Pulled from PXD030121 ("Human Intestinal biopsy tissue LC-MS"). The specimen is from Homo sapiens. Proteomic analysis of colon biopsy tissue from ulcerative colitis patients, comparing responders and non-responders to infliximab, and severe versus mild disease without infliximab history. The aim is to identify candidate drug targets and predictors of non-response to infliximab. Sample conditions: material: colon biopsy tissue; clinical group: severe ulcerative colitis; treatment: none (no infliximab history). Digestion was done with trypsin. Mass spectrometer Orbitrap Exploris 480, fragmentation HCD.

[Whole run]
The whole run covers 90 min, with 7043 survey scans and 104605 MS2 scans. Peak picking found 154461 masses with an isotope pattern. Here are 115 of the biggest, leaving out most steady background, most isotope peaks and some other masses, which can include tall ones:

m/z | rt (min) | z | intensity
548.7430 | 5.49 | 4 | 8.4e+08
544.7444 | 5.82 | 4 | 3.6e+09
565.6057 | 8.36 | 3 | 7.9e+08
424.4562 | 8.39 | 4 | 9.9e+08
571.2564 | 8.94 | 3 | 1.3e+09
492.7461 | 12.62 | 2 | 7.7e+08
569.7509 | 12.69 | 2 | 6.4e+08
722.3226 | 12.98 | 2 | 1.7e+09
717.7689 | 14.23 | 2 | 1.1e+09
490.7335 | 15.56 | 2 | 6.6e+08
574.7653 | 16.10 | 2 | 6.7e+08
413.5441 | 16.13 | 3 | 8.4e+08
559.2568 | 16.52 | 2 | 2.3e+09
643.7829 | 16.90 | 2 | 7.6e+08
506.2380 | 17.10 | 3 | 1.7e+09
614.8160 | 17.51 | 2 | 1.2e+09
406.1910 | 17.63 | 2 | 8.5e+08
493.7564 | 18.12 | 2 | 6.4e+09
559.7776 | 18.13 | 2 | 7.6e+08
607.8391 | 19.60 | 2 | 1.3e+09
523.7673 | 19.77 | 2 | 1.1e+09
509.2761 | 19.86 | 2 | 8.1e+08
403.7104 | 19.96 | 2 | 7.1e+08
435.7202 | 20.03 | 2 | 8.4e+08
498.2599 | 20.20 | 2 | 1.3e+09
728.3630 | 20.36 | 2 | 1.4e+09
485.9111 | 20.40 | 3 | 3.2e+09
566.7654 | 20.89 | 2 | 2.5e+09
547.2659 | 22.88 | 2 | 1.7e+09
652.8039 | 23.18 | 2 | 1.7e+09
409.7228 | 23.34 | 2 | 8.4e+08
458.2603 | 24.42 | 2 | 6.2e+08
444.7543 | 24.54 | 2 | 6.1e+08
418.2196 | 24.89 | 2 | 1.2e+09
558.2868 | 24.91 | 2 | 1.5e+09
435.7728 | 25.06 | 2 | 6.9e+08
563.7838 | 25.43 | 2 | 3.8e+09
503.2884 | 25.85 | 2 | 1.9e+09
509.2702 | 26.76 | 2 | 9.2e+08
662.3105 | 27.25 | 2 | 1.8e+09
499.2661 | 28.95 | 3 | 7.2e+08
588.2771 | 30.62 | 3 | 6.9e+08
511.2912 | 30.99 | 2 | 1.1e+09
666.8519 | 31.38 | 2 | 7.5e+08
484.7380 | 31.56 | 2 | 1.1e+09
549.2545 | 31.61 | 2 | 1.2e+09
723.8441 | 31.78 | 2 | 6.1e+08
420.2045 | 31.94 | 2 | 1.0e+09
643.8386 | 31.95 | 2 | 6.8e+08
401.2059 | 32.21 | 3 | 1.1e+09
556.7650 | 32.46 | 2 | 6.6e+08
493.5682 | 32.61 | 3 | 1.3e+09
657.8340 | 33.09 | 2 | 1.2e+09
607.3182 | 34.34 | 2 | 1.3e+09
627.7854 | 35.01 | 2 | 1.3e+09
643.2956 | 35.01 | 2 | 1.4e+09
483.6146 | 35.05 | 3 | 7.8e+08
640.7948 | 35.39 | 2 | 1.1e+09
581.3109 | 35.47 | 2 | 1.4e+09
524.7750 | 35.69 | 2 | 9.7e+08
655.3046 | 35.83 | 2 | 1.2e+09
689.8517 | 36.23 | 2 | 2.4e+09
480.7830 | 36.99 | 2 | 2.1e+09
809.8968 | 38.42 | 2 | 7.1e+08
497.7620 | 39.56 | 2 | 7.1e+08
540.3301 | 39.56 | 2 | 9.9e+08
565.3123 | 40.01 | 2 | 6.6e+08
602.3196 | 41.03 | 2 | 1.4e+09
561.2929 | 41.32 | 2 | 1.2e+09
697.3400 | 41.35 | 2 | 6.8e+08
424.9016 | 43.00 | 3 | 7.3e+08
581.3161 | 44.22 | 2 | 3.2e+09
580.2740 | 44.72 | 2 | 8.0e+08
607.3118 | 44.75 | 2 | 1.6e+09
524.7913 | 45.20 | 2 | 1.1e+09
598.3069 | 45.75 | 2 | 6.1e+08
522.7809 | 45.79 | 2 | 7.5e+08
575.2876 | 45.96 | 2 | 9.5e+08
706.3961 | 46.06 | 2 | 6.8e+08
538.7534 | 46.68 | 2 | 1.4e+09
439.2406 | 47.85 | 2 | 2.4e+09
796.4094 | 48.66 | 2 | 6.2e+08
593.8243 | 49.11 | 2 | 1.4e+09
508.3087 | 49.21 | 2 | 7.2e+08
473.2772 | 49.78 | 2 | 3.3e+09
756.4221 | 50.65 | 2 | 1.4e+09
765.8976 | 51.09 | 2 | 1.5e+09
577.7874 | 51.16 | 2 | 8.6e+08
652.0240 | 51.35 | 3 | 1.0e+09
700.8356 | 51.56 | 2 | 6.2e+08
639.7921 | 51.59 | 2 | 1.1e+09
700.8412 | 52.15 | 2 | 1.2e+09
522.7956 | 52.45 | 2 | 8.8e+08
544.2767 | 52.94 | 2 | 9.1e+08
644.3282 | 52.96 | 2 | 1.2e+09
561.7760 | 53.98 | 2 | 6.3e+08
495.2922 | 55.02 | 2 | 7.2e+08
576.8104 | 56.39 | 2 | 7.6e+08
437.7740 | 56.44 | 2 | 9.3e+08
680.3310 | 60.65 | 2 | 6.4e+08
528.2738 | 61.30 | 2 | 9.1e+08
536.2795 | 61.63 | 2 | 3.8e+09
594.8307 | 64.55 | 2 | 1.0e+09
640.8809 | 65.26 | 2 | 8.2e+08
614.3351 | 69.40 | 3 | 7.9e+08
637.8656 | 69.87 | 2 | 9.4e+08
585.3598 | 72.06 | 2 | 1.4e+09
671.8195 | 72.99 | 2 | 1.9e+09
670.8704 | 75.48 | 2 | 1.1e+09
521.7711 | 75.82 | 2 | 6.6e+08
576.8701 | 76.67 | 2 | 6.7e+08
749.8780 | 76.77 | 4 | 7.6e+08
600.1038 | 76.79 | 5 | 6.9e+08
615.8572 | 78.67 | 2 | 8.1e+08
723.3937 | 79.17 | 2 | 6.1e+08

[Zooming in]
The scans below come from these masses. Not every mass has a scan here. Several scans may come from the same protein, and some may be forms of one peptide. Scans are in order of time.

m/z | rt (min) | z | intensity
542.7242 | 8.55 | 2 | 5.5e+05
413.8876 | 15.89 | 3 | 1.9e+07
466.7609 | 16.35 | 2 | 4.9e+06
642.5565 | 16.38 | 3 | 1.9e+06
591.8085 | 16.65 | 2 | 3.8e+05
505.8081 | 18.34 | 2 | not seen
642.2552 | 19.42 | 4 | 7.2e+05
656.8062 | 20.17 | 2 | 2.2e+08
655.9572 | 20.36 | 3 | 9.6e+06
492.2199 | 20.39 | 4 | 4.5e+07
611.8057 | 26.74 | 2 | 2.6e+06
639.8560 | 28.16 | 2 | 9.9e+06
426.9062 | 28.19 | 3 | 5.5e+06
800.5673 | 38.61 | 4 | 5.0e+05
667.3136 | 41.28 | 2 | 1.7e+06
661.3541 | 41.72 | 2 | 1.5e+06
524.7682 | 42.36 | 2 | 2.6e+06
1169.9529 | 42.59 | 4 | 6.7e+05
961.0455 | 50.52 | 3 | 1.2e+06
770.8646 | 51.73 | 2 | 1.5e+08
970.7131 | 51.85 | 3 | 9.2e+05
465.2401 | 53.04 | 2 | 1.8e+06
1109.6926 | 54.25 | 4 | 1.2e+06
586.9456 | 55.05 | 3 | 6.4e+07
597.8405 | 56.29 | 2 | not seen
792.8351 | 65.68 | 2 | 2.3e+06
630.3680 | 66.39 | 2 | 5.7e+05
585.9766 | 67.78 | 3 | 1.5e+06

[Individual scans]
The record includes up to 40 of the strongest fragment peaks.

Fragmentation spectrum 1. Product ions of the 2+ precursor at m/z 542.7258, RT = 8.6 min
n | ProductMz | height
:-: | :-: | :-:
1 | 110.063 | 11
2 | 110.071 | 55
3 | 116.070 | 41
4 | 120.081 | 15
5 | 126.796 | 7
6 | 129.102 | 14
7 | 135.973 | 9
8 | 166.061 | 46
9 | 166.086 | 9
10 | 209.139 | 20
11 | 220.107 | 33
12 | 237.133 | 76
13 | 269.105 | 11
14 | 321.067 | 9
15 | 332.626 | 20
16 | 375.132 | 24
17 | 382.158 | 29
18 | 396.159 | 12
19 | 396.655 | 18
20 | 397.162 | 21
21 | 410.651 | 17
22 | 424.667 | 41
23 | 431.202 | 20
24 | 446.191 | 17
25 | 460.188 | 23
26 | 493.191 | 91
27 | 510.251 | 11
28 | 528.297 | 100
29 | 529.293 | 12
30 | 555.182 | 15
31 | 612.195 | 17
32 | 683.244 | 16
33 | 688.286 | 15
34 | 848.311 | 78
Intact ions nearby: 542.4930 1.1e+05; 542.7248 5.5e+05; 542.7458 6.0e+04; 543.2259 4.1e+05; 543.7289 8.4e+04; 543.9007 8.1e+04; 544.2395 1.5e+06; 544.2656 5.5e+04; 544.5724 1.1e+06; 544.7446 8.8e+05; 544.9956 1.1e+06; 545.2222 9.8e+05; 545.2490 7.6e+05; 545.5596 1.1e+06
Proposed sequence: VHC[Carbamidomethyl]C[Carbamidomethyl]PHGAF (confidence 99%)
Labelled peaks:
- imm H, 110.07
- imm F, 120.08
- y1, 166.09
- a2, 209.14
- b2, 237.13
- internal C[Carbamidomethyl]C[Carbamidomethyl], 321.07
- b6^2, 396.16
- b3, 397.16
- b7^2, 424.67
- y4, 431.20
- b8^2, 460.19
- y8^2, 493.19
- internal HC[Carbamidomethyl]C[Carbamidomethyl]P, 555.18
- y6, 688.29
- y7, 848.31

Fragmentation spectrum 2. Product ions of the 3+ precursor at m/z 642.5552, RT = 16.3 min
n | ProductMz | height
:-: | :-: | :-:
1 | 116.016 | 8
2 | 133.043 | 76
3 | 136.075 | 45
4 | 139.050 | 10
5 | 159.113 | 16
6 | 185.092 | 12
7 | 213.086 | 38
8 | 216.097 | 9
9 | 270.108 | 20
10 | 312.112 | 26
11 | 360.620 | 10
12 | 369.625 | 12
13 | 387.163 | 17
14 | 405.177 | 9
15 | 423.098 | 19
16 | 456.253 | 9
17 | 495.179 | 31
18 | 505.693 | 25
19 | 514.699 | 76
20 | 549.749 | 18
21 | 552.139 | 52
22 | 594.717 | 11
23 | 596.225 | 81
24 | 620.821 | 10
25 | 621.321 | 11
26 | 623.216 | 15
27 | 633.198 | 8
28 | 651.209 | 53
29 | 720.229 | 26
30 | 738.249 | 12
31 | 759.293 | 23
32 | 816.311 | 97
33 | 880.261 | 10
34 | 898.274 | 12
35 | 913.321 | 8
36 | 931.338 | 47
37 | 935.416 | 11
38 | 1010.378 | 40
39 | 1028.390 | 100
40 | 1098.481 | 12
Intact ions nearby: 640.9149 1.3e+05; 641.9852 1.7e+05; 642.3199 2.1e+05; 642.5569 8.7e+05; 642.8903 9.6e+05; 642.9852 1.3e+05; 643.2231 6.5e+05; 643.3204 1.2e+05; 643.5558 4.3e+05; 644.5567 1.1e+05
Proposed sequence: C[Carbamidomethyl]DM[Oxidation]EVSC[Carbamidomethyl]PDGYTC[Carbamidomethyl]C[Carbamidomethyl]R (confidence 99%)
Labelled peaks:
- a1, 133.04
- imm Y, 136.08
- internal PD-28, 185.09
- internal PD, 213.09
- internal PDG, 270.11
- b3, 423.10
- y3, 495.18
- y8-18^2, 505.69
- y8^2, 514.70
- b4, 552.14
- y9^2, 594.72
- y4, 596.23
- a5, 623.22
- b5-18, 633.20
- b5, 651.21
- b6-18, 720.23
- b6, 738.25
- y5, 759.29
- y6, 816.31
- b7-18, 880.26
- b7, 898.27
- y7-18, 913.32
- y7, 931.34
- y8-18, 1010.38
- y8, 1028.39

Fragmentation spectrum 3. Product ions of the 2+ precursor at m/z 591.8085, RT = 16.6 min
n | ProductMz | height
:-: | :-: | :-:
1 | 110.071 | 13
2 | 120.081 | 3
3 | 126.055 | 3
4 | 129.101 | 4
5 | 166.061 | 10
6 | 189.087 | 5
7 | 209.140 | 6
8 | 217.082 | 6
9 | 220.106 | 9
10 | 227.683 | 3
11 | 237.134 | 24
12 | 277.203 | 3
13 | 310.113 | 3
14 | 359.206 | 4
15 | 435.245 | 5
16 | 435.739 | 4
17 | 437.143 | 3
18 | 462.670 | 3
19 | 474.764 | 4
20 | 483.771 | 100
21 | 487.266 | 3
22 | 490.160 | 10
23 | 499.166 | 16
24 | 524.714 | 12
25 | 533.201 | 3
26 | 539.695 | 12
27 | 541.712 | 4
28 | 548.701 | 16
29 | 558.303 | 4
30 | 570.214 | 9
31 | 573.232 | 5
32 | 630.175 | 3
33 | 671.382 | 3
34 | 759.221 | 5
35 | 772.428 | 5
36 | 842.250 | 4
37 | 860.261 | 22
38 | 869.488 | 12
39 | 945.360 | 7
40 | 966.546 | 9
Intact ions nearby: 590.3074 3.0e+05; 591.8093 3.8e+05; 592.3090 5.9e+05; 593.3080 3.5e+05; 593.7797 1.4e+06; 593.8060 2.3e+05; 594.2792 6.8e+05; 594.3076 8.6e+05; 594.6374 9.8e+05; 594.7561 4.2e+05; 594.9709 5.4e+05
Proposed sequence: SEPPTLAQPSR (confidence 99%)
Labelled peaks:
- a2, 189.09
- b2, 217.08
- y3, 359.21
- y8^2, 435.25
- y9-18^2, 474.76
- y9^2, 483.77
- y4, 487.27
- y5, 558.30
- y6, 671.38
- y7, 772.43
- y8, 869.49
- y9, 966.55

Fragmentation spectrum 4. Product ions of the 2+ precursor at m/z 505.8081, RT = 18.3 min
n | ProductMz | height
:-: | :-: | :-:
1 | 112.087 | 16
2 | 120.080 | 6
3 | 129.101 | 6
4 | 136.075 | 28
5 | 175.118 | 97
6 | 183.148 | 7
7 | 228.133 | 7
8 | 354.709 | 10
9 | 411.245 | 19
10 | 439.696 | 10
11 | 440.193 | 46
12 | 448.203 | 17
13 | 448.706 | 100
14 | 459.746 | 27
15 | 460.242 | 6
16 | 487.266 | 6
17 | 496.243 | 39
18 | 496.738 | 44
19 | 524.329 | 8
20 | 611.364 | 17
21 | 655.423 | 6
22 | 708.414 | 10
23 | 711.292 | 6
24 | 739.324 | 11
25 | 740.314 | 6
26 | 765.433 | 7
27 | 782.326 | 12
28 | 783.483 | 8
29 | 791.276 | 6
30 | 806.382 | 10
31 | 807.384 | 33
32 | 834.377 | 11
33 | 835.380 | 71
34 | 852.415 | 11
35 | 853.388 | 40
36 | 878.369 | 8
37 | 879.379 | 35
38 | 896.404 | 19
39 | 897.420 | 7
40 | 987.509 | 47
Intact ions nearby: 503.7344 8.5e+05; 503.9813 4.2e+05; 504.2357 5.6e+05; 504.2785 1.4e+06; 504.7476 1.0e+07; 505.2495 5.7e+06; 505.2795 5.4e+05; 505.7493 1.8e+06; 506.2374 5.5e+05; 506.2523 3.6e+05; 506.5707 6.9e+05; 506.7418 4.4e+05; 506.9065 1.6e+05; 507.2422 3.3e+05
Proposed sequence: no peptide assigned

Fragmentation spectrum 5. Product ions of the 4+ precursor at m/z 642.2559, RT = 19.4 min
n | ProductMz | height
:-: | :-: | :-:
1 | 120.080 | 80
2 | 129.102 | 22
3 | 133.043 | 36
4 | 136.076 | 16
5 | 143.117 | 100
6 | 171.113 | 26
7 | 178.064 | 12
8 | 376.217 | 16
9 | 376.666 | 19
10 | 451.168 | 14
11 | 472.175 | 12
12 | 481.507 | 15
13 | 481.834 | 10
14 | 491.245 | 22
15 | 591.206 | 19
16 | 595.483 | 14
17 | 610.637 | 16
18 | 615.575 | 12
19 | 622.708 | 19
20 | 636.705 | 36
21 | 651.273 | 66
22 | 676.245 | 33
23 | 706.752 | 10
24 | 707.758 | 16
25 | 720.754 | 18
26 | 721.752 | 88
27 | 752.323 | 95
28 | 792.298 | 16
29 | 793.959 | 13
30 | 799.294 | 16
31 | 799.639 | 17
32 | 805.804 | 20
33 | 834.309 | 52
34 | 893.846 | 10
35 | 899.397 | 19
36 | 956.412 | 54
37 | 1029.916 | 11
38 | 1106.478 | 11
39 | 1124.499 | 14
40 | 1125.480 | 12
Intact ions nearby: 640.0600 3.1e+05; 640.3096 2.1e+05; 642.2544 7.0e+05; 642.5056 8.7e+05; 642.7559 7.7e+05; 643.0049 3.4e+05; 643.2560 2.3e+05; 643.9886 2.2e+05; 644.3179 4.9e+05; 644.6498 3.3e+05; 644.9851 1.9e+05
Proposed sequence: AVC[Carbamidomethyl]C[Carbamidomethyl]EDHIHC[Carbamidomethyl]C[Carbamidomethyl]PAGFTC[Carbamidomethyl]DTQK (confidence 90%)
Labelled peaks:
- imm F, 120.08
- y1-18, 129.10
- imm C(cam), 133.04
- a2, 143.12
- b2, 171.11
- y3, 376.22
- y6^2, 376.67
- b11^3, 481.51
- y4, 491.25
- y5, 651.27
- b11^2, 721.75
- y6, 752.32
- y19^3, 799.29
- b13^2, 805.80
- b14^2, 834.31
- y7, 899.40
- y8, 956.41
- y17-17^2, 1029.92
- y10-18, 1106.48
- y10, 1124.50

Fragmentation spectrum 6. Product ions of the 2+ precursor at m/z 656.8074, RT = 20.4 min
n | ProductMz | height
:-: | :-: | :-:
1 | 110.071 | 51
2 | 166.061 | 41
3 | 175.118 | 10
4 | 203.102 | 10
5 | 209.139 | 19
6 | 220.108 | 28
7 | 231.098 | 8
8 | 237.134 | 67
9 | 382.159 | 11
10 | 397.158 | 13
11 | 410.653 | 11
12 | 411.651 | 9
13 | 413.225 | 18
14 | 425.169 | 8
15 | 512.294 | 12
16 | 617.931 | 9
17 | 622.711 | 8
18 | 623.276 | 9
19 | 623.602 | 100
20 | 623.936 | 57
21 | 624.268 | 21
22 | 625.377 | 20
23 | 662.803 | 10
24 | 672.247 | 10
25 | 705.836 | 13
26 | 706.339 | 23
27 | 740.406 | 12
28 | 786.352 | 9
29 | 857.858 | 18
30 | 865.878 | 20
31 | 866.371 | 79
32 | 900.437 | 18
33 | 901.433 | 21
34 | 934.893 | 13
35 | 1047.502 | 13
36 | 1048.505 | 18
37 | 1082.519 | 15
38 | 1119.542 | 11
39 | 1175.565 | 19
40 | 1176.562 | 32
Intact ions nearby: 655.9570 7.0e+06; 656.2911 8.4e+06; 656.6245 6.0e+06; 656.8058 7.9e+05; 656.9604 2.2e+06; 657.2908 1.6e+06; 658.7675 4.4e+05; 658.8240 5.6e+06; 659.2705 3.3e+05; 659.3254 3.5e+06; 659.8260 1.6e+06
Proposed sequence: HGAFC[Carbamidomethyl]DLVHTR (confidence 90%)
Labelled peaks:
- imm H, 110.07
- y1, 175.12
- y3, 413.23
- y4, 512.29
- y5, 625.38
- y6, 740.41
- y7, 900.44
- y8, 1047.50
- y10, 1175.57

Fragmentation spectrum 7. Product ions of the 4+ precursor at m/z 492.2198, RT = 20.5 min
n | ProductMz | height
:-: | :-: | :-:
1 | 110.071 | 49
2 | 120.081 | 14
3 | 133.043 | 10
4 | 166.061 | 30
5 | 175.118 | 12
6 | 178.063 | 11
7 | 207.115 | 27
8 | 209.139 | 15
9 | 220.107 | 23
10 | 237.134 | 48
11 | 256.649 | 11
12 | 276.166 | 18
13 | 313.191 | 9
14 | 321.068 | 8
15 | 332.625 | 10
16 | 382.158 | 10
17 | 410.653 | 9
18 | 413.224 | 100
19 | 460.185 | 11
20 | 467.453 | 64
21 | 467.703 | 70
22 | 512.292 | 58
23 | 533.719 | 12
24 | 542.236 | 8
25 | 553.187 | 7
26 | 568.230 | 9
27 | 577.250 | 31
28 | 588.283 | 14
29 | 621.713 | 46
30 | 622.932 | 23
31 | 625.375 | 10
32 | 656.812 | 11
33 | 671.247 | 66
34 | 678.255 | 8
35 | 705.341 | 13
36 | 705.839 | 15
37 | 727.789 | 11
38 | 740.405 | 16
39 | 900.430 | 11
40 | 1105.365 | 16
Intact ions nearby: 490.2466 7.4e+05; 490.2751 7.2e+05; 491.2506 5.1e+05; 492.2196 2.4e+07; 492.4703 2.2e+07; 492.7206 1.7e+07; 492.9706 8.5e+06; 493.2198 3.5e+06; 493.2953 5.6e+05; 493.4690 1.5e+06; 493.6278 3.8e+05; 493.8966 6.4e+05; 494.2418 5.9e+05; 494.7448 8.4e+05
Against scan 6, the neutral mass is about 653.25 Da heavier. Recurring here: that scan's y1, y3, y4, y5, y6 and y7.
Proposed sequence: VHC[Carbamidomethyl]C[Carbamidomethyl]PHGAFC[Carbamidomethyl]DLVHTR (confidence 99%)
Labelled peaks:
- imm H, 110.07
- imm F, 120.08
- imm C(cam), 133.04
- y1, 175.12
- y3^2, 207.12
- a2, 209.14
- b2, 237.13
- y4^2, 256.65
- y2, 276.17
- y5^2, 313.19
- internal C[Carbamidomethyl]C[Carbamidomethyl], 321.07
- y3, 413.22
- b8^2, 460.19
- y15^4, 467.45
- y15^4+i, 467.70
- y4, 512.29
- b9^2, 533.72
- y14^3, 577.25
- y10^2, 588.28
- y15^3, 622.93
- y5, 625.38
- y11^2, 656.81
- b11^2, 671.25
- y12^2, 705.34
- y12^2+i, 705.84
- b12^2, 727.79
- y6, 740.41
- y7, 900.43

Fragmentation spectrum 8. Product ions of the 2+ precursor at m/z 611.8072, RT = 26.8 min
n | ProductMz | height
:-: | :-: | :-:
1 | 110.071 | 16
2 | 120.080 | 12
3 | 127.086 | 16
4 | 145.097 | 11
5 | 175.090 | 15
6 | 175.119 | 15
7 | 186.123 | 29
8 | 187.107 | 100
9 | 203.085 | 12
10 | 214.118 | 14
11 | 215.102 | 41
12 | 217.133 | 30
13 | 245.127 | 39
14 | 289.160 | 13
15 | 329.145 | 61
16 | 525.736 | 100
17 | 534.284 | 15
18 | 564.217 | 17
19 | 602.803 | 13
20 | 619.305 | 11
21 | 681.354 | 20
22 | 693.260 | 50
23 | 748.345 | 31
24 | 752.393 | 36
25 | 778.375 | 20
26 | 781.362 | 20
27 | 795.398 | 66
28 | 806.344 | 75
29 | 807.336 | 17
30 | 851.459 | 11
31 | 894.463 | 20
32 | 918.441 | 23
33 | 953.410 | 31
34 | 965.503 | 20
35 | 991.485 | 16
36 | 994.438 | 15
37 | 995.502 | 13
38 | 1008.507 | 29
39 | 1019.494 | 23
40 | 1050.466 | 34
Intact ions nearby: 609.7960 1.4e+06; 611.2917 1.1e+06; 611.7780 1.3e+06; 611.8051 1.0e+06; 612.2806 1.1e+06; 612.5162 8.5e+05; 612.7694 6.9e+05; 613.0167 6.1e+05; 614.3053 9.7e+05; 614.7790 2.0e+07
Proposed sequence: DVNVNFEK[Carbamyl]SK (confidence 55%); DVNVNFEKSK[Carbamyl] (confidence 30%)
Localization is not certain.
Labelled peaks, taking the likeliest candidate:
- imm F, 120.08
- a2, 187.11
- b2, 215.10
- b3, 329.15
- y4, 534.28
- precursor-18^2, 602.80
- y5, 681.35
- y6-17, 778.38
- y6, 795.40
- y7, 894.46
- y8-17, 991.49
- y8, 1008.51

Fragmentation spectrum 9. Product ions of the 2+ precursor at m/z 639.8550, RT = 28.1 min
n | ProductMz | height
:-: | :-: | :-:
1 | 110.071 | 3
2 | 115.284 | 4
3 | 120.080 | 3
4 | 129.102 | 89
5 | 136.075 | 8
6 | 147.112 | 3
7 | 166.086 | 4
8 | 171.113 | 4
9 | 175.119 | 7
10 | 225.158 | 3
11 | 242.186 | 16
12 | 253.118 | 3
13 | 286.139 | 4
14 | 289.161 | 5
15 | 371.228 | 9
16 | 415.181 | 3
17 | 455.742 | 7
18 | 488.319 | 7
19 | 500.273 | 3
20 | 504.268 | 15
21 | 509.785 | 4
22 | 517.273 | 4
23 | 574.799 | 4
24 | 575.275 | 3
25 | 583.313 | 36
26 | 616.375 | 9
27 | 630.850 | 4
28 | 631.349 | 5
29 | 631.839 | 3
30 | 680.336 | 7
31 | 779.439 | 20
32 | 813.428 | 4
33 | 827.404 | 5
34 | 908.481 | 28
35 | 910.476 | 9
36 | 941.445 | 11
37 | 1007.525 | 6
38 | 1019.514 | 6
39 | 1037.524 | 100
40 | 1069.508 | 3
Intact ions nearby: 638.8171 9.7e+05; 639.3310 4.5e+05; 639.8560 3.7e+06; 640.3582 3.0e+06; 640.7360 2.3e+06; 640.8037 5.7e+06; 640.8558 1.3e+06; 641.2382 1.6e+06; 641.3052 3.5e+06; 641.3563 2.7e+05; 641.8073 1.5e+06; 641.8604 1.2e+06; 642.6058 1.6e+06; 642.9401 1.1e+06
Proposed sequence: LKEEYQSLIR (confidence 99%)
Labelled peaks:
- imm Y, 136.08
- y1, 175.12
- b2-17, 225.16
- b2, 242.19
- b3, 371.23
- y4, 488.32
- b4, 500.27
- y9-17^2, 574.80
- y9^2, 583.31
- y5, 616.38
- precursor-18^2, 630.85
- precursor-18^2+i, 631.35
- y6, 779.44
- y7, 908.48
- y8-18, 1019.51
- y8, 1037.52
Probably mixed in: NPQNFYLDNR/2 at m/z 640.80, with y2 289.16, y4 517.27, y5 680.34, y6 827.40, y7 941.45, y8 1069.51

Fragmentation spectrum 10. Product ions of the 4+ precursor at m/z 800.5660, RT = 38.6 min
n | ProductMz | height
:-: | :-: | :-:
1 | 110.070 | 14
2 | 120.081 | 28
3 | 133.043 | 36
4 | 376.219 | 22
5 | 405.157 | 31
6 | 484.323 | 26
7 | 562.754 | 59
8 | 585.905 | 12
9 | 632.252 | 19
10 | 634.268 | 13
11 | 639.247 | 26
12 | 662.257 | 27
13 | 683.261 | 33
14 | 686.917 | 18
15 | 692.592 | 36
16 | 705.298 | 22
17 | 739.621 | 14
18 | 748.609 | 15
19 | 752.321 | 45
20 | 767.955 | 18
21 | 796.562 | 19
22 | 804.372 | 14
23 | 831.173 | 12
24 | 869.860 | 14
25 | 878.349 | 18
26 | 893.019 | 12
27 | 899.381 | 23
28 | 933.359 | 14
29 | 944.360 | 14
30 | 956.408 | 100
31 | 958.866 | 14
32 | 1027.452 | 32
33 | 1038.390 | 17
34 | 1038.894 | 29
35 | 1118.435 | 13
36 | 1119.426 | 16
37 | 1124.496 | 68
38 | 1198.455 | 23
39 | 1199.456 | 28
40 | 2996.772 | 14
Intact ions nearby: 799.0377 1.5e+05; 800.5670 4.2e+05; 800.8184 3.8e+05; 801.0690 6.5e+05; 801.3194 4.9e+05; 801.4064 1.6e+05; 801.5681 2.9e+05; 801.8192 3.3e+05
Compared with scan 5, the neutral mass is about 633.24 Da heavier. Shared peaks include scan 5's y3, y6, y7, y8 and y10. Moved by the same mass, divided by the ion's charge: scan 5's b2 to 804.37 (b7 here), b11^2 to 1038.39 (b16^2 here), b11^3 to 692.59 (b16^3 here).
Proposed sequence: C[Carbamidomethyl]PFTQAVC[Carbamidomethyl]C[Carbamidomethyl]EDHIHC[Carbamidomethyl]C[Carbamidomethyl]PAGFTC[Carbamidomethyl]DTQK (confidence 99%)
Labelled peaks:
- imm H, 110.07
- imm F, 120.08
- a1, 133.04
- y3, 376.22
- b3, 405.16
- y10^2, 562.75
- b14^3, 585.91
- b5, 634.27
- b15^3, 639.25
- b16^3, 692.59
- b6, 705.30
- b18^3, 748.61
- y6, 752.32
- b7, 804.37
- b14^2, 878.35
- y7, 899.38
- y8, 956.41
- y9, 1027.45
- b16^2, 1038.39
- b16^2+i, 1038.89
- y18^2, 1118.44
- y10, 1124.50
- y19^2, 1198.46

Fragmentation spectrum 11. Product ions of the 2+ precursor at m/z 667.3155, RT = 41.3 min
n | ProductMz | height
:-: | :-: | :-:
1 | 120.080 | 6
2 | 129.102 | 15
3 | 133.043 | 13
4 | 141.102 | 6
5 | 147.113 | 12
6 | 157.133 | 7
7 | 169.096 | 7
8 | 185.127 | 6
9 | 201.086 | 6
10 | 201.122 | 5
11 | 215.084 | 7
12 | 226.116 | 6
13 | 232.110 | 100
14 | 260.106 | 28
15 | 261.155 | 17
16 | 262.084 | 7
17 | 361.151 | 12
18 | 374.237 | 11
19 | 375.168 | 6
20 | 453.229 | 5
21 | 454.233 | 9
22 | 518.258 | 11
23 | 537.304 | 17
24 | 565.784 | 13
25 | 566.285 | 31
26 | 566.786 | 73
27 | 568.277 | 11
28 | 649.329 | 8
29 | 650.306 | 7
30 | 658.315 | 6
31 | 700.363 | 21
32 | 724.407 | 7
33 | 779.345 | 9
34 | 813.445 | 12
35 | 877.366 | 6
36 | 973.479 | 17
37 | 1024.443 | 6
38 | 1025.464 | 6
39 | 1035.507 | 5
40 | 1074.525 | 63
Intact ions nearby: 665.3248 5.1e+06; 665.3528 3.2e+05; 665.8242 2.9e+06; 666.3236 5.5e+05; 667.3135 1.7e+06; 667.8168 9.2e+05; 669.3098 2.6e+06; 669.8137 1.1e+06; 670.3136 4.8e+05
Proposed sequence: C[Carbamidomethyl]VTC[Carbamidomethyl]IYYLNK (confidence 99%)
Labelled peaks:
- y1-18, 129.10
- a1, 133.04
- y1, 147.11
- internal VT, 201.12
- a2, 232.11
- b2, 260.11
- y2, 261.16
- internal TC[Carbamidomethyl], 262.08
- b3, 361.15
- y3, 374.24
- internal TC[Carbamidomethyl]I, 375.17
- y4, 537.30
- precursor-18^2, 658.32
- y5, 700.36
- y6, 813.45
- y7, 973.48
- y8, 1074.53

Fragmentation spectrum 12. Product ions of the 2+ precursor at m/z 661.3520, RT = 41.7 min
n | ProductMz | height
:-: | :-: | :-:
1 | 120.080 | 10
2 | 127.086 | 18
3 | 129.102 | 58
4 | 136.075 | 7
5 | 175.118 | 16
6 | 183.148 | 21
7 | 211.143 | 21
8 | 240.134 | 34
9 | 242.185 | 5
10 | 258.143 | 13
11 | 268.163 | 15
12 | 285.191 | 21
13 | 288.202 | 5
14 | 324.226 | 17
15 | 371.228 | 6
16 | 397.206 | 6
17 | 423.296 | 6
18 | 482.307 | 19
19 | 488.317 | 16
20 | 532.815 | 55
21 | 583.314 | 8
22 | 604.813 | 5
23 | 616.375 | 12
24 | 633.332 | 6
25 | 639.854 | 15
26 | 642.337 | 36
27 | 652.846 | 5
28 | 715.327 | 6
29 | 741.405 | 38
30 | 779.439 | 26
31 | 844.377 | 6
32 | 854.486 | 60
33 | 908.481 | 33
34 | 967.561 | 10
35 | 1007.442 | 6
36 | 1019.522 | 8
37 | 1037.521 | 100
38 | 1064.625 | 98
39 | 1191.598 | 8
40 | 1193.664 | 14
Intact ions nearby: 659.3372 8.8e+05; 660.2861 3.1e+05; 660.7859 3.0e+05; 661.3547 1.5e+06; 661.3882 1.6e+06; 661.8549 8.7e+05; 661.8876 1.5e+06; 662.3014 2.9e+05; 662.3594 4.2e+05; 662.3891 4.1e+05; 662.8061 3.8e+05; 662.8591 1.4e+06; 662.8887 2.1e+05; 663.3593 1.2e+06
Against scan 9, the neutral mass is about 42.99 Da heavier. The peaks in common include scan 9's y1, y4, y5, y6, y7 and y8. Moved by the same mass, divided by the ion's charge: scan 9's y9^2 to 604.81.
Proposed sequence: LK[Carbamyl]EEYQSLIR (confidence 85%)
Labelled peaks:
- imm Y, 136.08
- y1, 175.12
- b2-17, 268.16
- b2, 285.19
- y2, 288.20
- b3-17, 397.21
- y4, 488.32
- y9^2, 604.81
- y5, 616.38
- precursor-17^2, 652.85
- y6, 779.44
- y7, 908.48
- y8, 1037.52
- y9-17, 1191.60

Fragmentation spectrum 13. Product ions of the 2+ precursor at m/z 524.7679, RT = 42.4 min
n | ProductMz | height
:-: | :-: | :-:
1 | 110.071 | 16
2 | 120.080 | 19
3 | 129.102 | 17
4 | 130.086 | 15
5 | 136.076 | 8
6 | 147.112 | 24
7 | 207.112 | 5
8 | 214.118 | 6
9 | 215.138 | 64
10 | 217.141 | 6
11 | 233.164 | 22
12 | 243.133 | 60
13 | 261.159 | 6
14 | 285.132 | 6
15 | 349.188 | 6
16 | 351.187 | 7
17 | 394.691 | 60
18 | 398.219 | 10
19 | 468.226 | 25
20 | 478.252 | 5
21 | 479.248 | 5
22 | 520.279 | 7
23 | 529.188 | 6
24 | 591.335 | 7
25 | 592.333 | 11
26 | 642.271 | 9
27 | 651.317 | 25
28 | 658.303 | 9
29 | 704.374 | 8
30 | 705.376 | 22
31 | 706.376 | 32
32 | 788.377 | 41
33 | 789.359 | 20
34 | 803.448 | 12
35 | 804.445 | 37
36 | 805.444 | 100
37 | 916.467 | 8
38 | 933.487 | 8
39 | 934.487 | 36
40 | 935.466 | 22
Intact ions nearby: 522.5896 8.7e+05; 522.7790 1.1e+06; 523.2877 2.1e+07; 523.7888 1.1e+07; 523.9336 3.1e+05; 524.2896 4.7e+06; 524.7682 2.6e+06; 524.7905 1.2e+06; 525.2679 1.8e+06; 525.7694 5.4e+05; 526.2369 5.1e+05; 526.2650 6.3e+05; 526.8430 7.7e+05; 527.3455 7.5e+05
Proposed sequence: IFHMEMLK (confidence 99%)
Labelled peaks:
- imm H, 110.07
- imm F, 120.08
- y1-18, 129.10
- y1-17, 130.09
- y1, 147.11
- a2, 233.16
- b2, 261.16
- y6^2, 394.69
- b3, 398.22
- y7^2, 468.23
- y4, 520.28
- internal HMEM, 529.19
- y5, 651.32
- b5, 658.30
- y6, 788.38

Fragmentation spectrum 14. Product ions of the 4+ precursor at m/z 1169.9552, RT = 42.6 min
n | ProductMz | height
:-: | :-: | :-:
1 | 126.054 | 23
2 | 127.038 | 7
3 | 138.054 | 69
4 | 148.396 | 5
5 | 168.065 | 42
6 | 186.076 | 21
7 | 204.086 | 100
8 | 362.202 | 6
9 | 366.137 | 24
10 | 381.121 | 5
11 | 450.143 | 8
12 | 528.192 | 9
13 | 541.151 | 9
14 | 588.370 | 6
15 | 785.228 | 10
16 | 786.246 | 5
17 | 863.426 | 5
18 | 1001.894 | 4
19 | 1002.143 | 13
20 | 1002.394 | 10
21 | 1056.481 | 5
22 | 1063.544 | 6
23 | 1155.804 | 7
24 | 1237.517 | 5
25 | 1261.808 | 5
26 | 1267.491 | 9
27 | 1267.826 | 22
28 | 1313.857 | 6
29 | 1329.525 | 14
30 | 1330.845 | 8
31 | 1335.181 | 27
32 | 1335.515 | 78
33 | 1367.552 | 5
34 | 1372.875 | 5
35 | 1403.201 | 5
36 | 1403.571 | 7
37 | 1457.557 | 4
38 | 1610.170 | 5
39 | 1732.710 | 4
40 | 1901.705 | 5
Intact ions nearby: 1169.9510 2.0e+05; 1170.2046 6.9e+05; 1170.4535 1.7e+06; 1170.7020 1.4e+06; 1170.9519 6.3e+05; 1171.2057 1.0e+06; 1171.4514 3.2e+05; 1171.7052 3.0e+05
Proposed sequence: YGC[Carbamidomethyl]C[Carbamidomethyl]PM[Oxidation]PNATC[Carbamidomethyl]C[Carbamidomethyl]SDHLHC[Carbamidomethyl]C[Carbamidomethyl]PQDTVC[Carbamidomethyl]DLIQSK with an N-glycan of about 876 Da, composition not settled (confidence 90%)
Labelled peaks:
- HexNAc fragment, 138.05
- HexNAc-2H2O, 168.07
- HexNAc-H2O, 186.08
- HexNAc, 204.09
- y3, 362.20
- HexHexNAc, 366.14
- b3, 381.12
- Hex2HexNAc, 528.19
- b4, 541.15
- y5, 588.37
- y7, 863.43
- y9, 1063.54
- Y0^3, 1267.49
- Y0^3+i, 1267.83
- Y1^3, 1335.18
- Y1^3+i, 1335.52
- y22^2, 1367.55

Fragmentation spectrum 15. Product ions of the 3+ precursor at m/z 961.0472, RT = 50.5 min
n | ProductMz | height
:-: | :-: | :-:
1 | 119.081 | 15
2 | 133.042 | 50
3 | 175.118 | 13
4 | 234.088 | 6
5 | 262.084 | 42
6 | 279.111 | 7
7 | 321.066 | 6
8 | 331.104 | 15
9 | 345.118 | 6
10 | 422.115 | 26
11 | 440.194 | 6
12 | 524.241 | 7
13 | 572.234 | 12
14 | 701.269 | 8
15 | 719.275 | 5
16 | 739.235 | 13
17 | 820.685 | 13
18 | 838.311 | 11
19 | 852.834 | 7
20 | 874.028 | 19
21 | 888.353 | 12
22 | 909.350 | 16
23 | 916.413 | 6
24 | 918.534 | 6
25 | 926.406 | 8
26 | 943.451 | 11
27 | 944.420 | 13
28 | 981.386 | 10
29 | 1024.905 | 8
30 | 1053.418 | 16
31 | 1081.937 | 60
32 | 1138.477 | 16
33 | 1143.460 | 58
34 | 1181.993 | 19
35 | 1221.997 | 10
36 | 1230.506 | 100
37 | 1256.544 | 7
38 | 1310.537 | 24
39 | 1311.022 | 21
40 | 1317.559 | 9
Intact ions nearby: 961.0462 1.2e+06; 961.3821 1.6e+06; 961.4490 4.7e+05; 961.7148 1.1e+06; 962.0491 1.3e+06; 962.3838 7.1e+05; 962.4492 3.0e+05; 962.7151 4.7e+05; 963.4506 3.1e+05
Proposed sequence: TC[Carbamidomethyl]C[Carbamidomethyl]PSLGGSWAC[Carbamidomethyl]C[Carbamidomethyl]QLPHAVC[Carbamidomethyl]C[Carbamidomethyl]EDR (confidence 99%)
Labelled peaks:
- imm C(cam), 133.04
- y1, 175.12
- a2, 234.09
- b2, 262.08
- internal C[Carbamidomethyl]C[Carbamidomethyl], 321.07
- internal C[Carbamidomethyl]PS, 345.12
- b3, 422.12
- y9^2, 572.23
- b6-18, 701.27
- b6, 719.28
- y6, 838.31
- y13^2, 852.83
- y14^2, 888.35
- y7, 909.35
- y15^2, 981.39
- y16^2, 1024.91
- y17^2, 1053.42
- y18^2, 1081.94
- y19^2, 1138.48
- y9, 1143.46
- y20^2, 1181.99
- y21-17^2, 1222.00
- y21^2, 1230.51
- y10, 1256.54
- y22^2, 1310.54

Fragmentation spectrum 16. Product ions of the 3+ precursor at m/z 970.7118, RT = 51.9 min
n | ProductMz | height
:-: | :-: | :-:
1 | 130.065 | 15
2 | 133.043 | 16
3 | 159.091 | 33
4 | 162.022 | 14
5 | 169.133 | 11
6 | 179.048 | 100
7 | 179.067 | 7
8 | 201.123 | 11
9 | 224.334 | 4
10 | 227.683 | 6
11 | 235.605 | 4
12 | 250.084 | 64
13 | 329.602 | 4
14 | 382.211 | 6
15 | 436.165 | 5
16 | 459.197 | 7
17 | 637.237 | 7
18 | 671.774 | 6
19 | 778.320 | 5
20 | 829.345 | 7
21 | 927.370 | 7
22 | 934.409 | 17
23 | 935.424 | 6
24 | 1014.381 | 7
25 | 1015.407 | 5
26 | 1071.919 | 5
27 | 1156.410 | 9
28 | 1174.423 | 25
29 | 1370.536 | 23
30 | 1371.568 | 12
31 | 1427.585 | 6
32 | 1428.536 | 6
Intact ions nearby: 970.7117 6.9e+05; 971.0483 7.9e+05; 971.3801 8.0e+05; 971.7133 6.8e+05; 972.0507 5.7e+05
Proposed sequence: DIGC[Carbamidomethyl]DQHTSC[Carbamidomethyl]PVGQTC[Carbamidomethyl]C[Carbamidomethyl]PSLGGSWAC[Carbamidomethyl] (confidence 90%)
Labelled peaks:
- imm C(cam), 133.04
- imm W, 159.09
- y1, 179.05
- a2, 201.12
- y2, 250.08
- y3, 436.17
- y6, 637.24
- b14^2, 778.32
- b8, 927.37
- y9, 934.41
- b9, 1014.38
- b19-18^2, 1071.92
- b10-18, 1156.41
- b10, 1174.42
- b12, 1370.54
- b13, 1427.59

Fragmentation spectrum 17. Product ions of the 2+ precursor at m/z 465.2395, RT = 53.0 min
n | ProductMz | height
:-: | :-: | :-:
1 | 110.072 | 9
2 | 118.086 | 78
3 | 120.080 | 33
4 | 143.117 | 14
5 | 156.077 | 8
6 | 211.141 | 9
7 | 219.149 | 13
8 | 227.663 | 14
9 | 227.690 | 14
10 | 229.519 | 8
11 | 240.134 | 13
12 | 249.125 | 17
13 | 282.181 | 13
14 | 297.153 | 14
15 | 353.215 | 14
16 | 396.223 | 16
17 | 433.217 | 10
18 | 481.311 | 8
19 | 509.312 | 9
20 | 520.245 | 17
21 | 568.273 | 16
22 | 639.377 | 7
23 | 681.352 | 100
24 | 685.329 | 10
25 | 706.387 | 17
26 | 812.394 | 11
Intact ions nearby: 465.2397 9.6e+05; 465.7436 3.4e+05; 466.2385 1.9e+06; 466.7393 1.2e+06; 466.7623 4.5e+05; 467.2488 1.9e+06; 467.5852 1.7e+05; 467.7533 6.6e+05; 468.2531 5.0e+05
Proposed sequence: LPAAGVGDMV (confidence 99%)
Labelled peaks:
- y1, 118.09
- b2, 211.14
- internal PAA, 240.13
- y2, 249.13
- b3, 282.18
- internal PAAG, 297.15
- b4, 353.22
- internal PAAGV, 396.22
- a6, 481.31
- b6, 509.31
- y5, 520.25
- b8, 681.35
- b9, 812.39

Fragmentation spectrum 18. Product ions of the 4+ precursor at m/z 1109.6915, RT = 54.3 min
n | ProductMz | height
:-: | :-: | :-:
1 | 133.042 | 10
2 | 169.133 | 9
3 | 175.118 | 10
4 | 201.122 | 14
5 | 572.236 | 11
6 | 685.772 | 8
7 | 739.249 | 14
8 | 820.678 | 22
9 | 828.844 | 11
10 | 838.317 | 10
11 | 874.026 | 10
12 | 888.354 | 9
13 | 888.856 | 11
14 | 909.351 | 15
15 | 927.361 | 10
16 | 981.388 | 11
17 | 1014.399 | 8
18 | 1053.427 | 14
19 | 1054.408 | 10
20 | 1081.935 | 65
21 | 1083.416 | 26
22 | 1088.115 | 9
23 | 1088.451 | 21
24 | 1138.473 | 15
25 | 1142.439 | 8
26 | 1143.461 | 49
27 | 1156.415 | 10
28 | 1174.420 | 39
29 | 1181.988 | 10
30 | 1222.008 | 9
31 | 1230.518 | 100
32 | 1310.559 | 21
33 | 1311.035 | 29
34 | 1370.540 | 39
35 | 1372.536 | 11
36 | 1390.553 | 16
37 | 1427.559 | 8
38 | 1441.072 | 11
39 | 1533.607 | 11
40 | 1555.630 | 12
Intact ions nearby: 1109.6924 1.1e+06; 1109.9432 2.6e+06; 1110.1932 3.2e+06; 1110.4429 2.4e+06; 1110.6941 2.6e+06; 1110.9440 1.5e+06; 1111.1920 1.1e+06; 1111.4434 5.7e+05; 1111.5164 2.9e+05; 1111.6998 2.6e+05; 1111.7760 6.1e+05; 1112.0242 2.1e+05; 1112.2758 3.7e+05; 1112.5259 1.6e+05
Relative to scan 16, this peptide measures about 1525.62 Da heavier. The peaks in common include scan 16's b8, b9, b10, b12 and b13.
Proposed sequence: DIGC[Carbamidomethyl]DQHTSC[Carbamidomethyl]PVGQTC[Carbamidomethyl]C[Carbamidomethyl]PSLGGSWAC[Carbamidomethyl]C[Carbamidomethyl]QLPHAVC[Carbamidomethyl]C[Carbamidomethyl]EDR (confidence 99%)
Labelled peaks:
- imm C(cam), 133.04
- y1, 175.12
- a2, 201.12
- y9^2, 572.24
- b12^2, 685.77
- y5, 739.25
- y21^3, 820.68
- b15^2, 828.84
- y6, 838.32
- y22^3, 874.03
- y14^2, 888.35
- y14^2+i, 888.86
- y7, 909.35
- b8, 927.36
- y15^2, 981.39
- b9, 1014.40
- y17^2, 1053.43
- y18^2, 1081.94
- y28^3, 1088.12
- y28^3+i, 1088.45
- y19^2, 1138.47
- y9, 1143.46
- b10-18, 1156.42
- b10, 1174.42
- y20^2, 1181.99
- y21-17^2, 1222.01
- y21^2, 1230.52
- b12, 1370.54
- y23^2, 1390.55
- b13, 1427.56
- y24^2, 1441.07
- y26^2, 1533.61
- b14, 1555.63

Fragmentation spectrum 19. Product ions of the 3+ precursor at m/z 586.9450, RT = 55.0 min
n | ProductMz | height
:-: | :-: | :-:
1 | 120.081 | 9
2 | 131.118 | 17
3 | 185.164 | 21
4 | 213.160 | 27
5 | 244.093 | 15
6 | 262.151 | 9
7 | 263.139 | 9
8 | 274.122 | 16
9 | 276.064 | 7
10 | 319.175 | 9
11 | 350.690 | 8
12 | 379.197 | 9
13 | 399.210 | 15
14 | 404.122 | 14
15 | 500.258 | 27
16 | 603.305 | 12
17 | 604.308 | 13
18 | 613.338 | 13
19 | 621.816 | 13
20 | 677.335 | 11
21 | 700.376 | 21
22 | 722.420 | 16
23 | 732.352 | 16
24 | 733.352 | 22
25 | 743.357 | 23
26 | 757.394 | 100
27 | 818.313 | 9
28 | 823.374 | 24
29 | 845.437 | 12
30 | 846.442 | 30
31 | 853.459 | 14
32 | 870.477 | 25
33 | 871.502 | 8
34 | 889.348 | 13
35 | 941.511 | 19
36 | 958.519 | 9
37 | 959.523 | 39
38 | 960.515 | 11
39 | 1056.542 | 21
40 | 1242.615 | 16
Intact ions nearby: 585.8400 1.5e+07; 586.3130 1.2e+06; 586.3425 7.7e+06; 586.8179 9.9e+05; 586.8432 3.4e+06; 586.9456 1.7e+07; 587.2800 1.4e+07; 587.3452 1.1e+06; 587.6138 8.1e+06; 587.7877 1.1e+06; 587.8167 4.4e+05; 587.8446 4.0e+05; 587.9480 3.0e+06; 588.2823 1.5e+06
Proposed sequence: IC[Carbamidomethyl]DQWDALGSLTHSR (confidence 99%)
Labelled peaks:
- internal DQ, 244.09
- y2, 262.15
- b2, 274.12
- internal C[Carbamidomethyl]D, 276.06
- y6^2, 350.69
- y7^2, 379.20
- y3, 399.21
- internal C[Carbamidomethyl]DQ, 404.12
- y4, 500.26
- y5, 613.34
- y11^2, 621.82
- y12-17^2, 677.34
- y6, 700.38
- y13^2, 743.36
- y7, 757.39
- b6, 818.31
- y14^2, 823.37
- y8-17, 853.46
- y8, 870.48
- b7, 889.35
- y9, 941.51
- y10, 1056.54
- y11, 1242.62
Probably mixed in: LVILEGELER/2 at m/z 585.84, with b2 213.16, y5 603.31, y6 732.35, y7 845.44, y8 958.52

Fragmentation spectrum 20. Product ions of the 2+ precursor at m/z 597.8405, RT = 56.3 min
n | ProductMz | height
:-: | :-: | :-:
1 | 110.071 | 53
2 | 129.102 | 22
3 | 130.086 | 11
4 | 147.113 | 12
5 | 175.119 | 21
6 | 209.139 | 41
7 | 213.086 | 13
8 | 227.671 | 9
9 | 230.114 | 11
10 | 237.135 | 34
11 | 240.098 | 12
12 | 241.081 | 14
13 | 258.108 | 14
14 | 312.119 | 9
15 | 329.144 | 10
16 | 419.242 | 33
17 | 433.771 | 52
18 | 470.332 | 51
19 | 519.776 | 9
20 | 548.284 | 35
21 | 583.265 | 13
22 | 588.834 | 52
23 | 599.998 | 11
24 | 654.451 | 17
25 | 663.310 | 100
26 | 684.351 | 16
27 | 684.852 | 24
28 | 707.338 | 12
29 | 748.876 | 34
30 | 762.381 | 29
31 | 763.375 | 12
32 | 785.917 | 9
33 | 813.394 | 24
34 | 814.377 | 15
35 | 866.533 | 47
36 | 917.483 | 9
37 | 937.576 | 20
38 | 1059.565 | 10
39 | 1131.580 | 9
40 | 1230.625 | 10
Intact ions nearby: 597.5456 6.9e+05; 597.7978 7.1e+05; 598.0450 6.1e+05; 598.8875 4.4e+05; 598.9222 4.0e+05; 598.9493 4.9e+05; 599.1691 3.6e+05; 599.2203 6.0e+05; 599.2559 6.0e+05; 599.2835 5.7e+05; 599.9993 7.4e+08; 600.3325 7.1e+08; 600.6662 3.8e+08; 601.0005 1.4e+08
Proposed sequence: QEAPDALPLLK (confidence 99%)
Labelled peaks:
- y1-18, 129.10
- y1-17, 130.09
- y1, 147.11
- a2, 230.11
- b2-18, 240.10
- b2-17, 241.08
- b2, 258.11
- b3-17, 312.12
- b3, 329.14
- y8^2, 433.77
- y4, 470.33
- precursor-18^2, 588.83
- y6, 654.45
- b7-18, 707.34
- y8, 866.53
- b9-18, 917.48
- y9, 937.58

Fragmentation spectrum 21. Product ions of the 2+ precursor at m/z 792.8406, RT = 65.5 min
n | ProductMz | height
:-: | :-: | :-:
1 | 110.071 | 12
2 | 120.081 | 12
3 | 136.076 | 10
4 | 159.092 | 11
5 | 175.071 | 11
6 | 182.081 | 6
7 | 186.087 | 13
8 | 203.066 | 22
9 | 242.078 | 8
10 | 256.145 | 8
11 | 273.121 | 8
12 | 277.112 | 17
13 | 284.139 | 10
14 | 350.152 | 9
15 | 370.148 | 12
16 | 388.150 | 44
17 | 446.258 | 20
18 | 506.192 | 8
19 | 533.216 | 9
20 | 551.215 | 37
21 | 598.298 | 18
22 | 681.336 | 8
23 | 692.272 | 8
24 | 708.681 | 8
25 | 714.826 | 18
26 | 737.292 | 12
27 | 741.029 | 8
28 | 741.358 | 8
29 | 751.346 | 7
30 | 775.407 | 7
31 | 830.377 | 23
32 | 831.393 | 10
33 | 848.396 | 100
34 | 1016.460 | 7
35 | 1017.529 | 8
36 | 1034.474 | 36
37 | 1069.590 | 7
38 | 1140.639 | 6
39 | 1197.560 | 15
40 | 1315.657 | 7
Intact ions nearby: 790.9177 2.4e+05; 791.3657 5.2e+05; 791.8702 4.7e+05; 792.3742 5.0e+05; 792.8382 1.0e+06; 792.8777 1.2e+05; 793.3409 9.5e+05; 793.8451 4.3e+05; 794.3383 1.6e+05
Proposed sequence: DSGQYWPSIYHTM (confidence 99%)
Labelled peaks:
- imm H, 110.07
- imm Y, 136.08
- imm W, 159.09
- a2, 175.07
- internal GQ, 186.09
- b2, 203.07
- b3-18, 242.08
- internal WP-28, 256.15
- internal SGQ, 273.12
- internal WP, 284.14
- internal YW, 350.15
- y3-18, 370.15
- b4, 388.15
- y4-18, 533.22
- b5, 551.22
- internal PSIYH, 598.30
- b6, 737.29
- y6, 751.35
- y7-18, 830.38
- y7, 848.40
- b9-18, 1016.46
- b9, 1034.47
- y9, 1197.56

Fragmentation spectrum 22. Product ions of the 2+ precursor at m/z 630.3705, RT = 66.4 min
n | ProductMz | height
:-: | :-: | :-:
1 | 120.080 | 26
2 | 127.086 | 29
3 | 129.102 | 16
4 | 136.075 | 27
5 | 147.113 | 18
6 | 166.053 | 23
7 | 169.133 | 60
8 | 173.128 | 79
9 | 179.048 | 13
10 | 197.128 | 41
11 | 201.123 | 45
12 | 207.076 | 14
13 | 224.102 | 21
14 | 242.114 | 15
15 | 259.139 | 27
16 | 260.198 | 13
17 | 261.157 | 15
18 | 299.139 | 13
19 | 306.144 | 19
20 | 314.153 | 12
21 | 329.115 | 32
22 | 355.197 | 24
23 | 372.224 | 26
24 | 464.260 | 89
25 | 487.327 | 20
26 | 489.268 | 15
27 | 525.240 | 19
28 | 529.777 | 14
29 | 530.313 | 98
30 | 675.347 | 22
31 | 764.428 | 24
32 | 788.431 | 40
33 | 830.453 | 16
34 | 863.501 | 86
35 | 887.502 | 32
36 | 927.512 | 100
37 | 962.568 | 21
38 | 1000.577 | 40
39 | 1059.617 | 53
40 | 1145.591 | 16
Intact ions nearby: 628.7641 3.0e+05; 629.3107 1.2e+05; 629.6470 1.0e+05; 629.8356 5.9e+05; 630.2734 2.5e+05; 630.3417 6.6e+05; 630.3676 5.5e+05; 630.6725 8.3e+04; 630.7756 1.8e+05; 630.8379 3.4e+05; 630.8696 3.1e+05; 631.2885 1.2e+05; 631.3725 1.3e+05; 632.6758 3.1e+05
Proposed sequence: SLPVVNYNLLK (confidence 99%)
Labelled peaks:
- y1-18, 129.10
- imm Y, 136.08
- y1, 147.11
- a2, 173.13
- b2, 201.12
- y2, 260.20
- y4, 487.33
- y9^2, 530.31
- y6, 764.43
- y7, 863.50
- y8, 962.57
- y9, 1059.62

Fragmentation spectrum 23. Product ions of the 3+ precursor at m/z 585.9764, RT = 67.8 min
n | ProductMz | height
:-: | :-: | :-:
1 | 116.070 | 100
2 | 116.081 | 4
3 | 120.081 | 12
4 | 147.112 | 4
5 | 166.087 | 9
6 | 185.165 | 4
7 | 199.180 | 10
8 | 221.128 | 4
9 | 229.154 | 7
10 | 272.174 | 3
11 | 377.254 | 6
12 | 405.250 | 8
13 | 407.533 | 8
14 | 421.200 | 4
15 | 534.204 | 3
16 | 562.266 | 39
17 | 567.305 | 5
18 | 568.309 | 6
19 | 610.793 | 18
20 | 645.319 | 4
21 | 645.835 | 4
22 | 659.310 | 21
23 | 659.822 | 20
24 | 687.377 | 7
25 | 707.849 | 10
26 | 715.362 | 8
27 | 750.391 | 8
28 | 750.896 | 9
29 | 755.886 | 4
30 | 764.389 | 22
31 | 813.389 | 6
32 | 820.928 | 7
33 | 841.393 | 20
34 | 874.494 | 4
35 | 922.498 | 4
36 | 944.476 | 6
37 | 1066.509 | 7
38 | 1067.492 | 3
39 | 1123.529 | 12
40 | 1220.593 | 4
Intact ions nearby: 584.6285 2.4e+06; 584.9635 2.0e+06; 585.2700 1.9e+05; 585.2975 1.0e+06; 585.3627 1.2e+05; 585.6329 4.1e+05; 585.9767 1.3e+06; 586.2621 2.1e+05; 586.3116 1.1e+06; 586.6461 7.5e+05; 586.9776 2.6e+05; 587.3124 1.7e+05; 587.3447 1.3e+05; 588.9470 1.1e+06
Proposed sequence: DHSHGPPLPQGPPPLLP (confidence 99%)
Labelled peaks:
- y1, 116.07
- y2, 229.15
- internal PPLP, 405.25
- b8^2, 421.20
- b5, 534.20
- b11^2, 562.27
- b12^2, 610.79
- b14^2, 707.85
- b15^2, 764.39
- b16^2, 820.93
- b8, 841.39
- b10, 1066.51
- b11, 1123.53

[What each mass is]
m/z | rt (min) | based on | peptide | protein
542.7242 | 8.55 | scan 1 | VHC[Carbamidomethyl]C[Carbamidomethyl]PHGAF | GRN
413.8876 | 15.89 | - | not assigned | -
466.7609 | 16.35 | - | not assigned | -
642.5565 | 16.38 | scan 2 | C[Carbamidomethyl]DM[Oxidation]EVSC[Carbamidomethyl]PDGYTC[Carbamidomethyl]C[Carbamidomethyl]R | GRN
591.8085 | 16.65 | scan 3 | SEPPTLAQPSR | SLK
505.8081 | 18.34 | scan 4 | not assigned | -
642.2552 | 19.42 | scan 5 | AVC[Carbamidomethyl]C[Carbamidomethyl]EDHIHC[Carbamidomethyl]C[Carbamidomethyl]PAGFTC[Carbamidomethyl]DTQK | GRN
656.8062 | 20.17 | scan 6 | HGAFC[Carbamidomethyl]DLVHTR | GRN
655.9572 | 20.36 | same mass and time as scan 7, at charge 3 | VHC[Carbamidomethyl]C[Carbamidomethyl]PHGAFC[Carbamidomethyl]DLVHTR | GRN
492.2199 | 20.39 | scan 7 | VHC[Carbamidomethyl]C[Carbamidomethyl]PHGAFC[Carbamidomethyl]DLVHTR | GRN
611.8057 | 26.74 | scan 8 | DVNVNFEK[Carbamyl]SK (site uncertain) | PTGES3
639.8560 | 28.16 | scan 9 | LKEEYQSLIR | UFC1
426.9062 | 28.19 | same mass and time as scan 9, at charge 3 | LKEEYQSLIR | UFC1
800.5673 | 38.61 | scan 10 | C[Carbamidomethyl]PFTQAVC[Carbamidomethyl]C[Carbamidomethyl]EDHIHC[Carbamidomethyl]C[Carbamidomethyl]PAGFTC[Carbamidomethyl]DTQK | GRN
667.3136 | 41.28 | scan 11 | C[Carbamidomethyl]VTC[Carbamidomethyl]IYYLNK | EGLN1
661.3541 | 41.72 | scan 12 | LK[Carbamyl]EEYQSLIR | UFC1
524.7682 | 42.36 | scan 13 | IFHMEMLK | AIP
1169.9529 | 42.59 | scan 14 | YGC[Carbamidomethyl]C[Carbamidomethyl]PM[Oxidation]PNATC[Carbamidomethyl]C[Carbamidomethyl]SDHLHC[Carbamidomethyl]C[Carbamidomethyl]PQDTVC[Carbamidomethyl]DLIQSK plus an N-glycan near 876 Da; its composition is open | GRN
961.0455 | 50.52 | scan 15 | TC[Carbamidomethyl]C[Carbamidomethyl]PSLGGSWAC[Carbamidomethyl]C[Carbamidomethyl]QLPHAVC[Carbamidomethyl]C[Carbamidomethyl]EDR | GRN
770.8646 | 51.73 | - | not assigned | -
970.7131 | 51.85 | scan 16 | DIGC[Carbamidomethyl]DQHTSC[Carbamidomethyl]PVGQTC[Carbamidomethyl]C[Carbamidomethyl]PSLGGSWAC[Carbamidomethyl] | GRN
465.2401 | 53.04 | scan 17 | LPAAGVGDMV | RPL23
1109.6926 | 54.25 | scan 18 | DIGC[Carbamidomethyl]DQHTSC[Carbamidomethyl]PVGQTC[Carbamidomethyl]C[Carbamidomethyl]PSLGGSWAC[Carbamidomethyl]C[Carbamidomethyl]QLPHAVC[Carbamidomethyl]C[Carbamidomethyl]EDR | GRN
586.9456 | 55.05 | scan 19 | IC[Carbamidomethyl]DQWDALGSLTHSR | ACTN4
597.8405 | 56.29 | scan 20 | QEAPDALPLLK | ARL11
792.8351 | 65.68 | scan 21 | DSGQYWPSIYHTM | WDFY1
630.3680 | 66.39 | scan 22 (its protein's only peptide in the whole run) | SLPVVNYNLLK | ARHGAP24 (rests on one peptide)
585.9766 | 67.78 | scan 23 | DHSHGPPLPQGPPPLLP | HRG

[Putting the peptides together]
- Scans 1, 2, 5, 6, 7, 10, 14, 15, 16 and 18: 10 peptides of Progranulin (GRN, P28799). These scans cover residues 162-177, 229-259, 284-298, 307-332 and 441-478 of its 593 residues.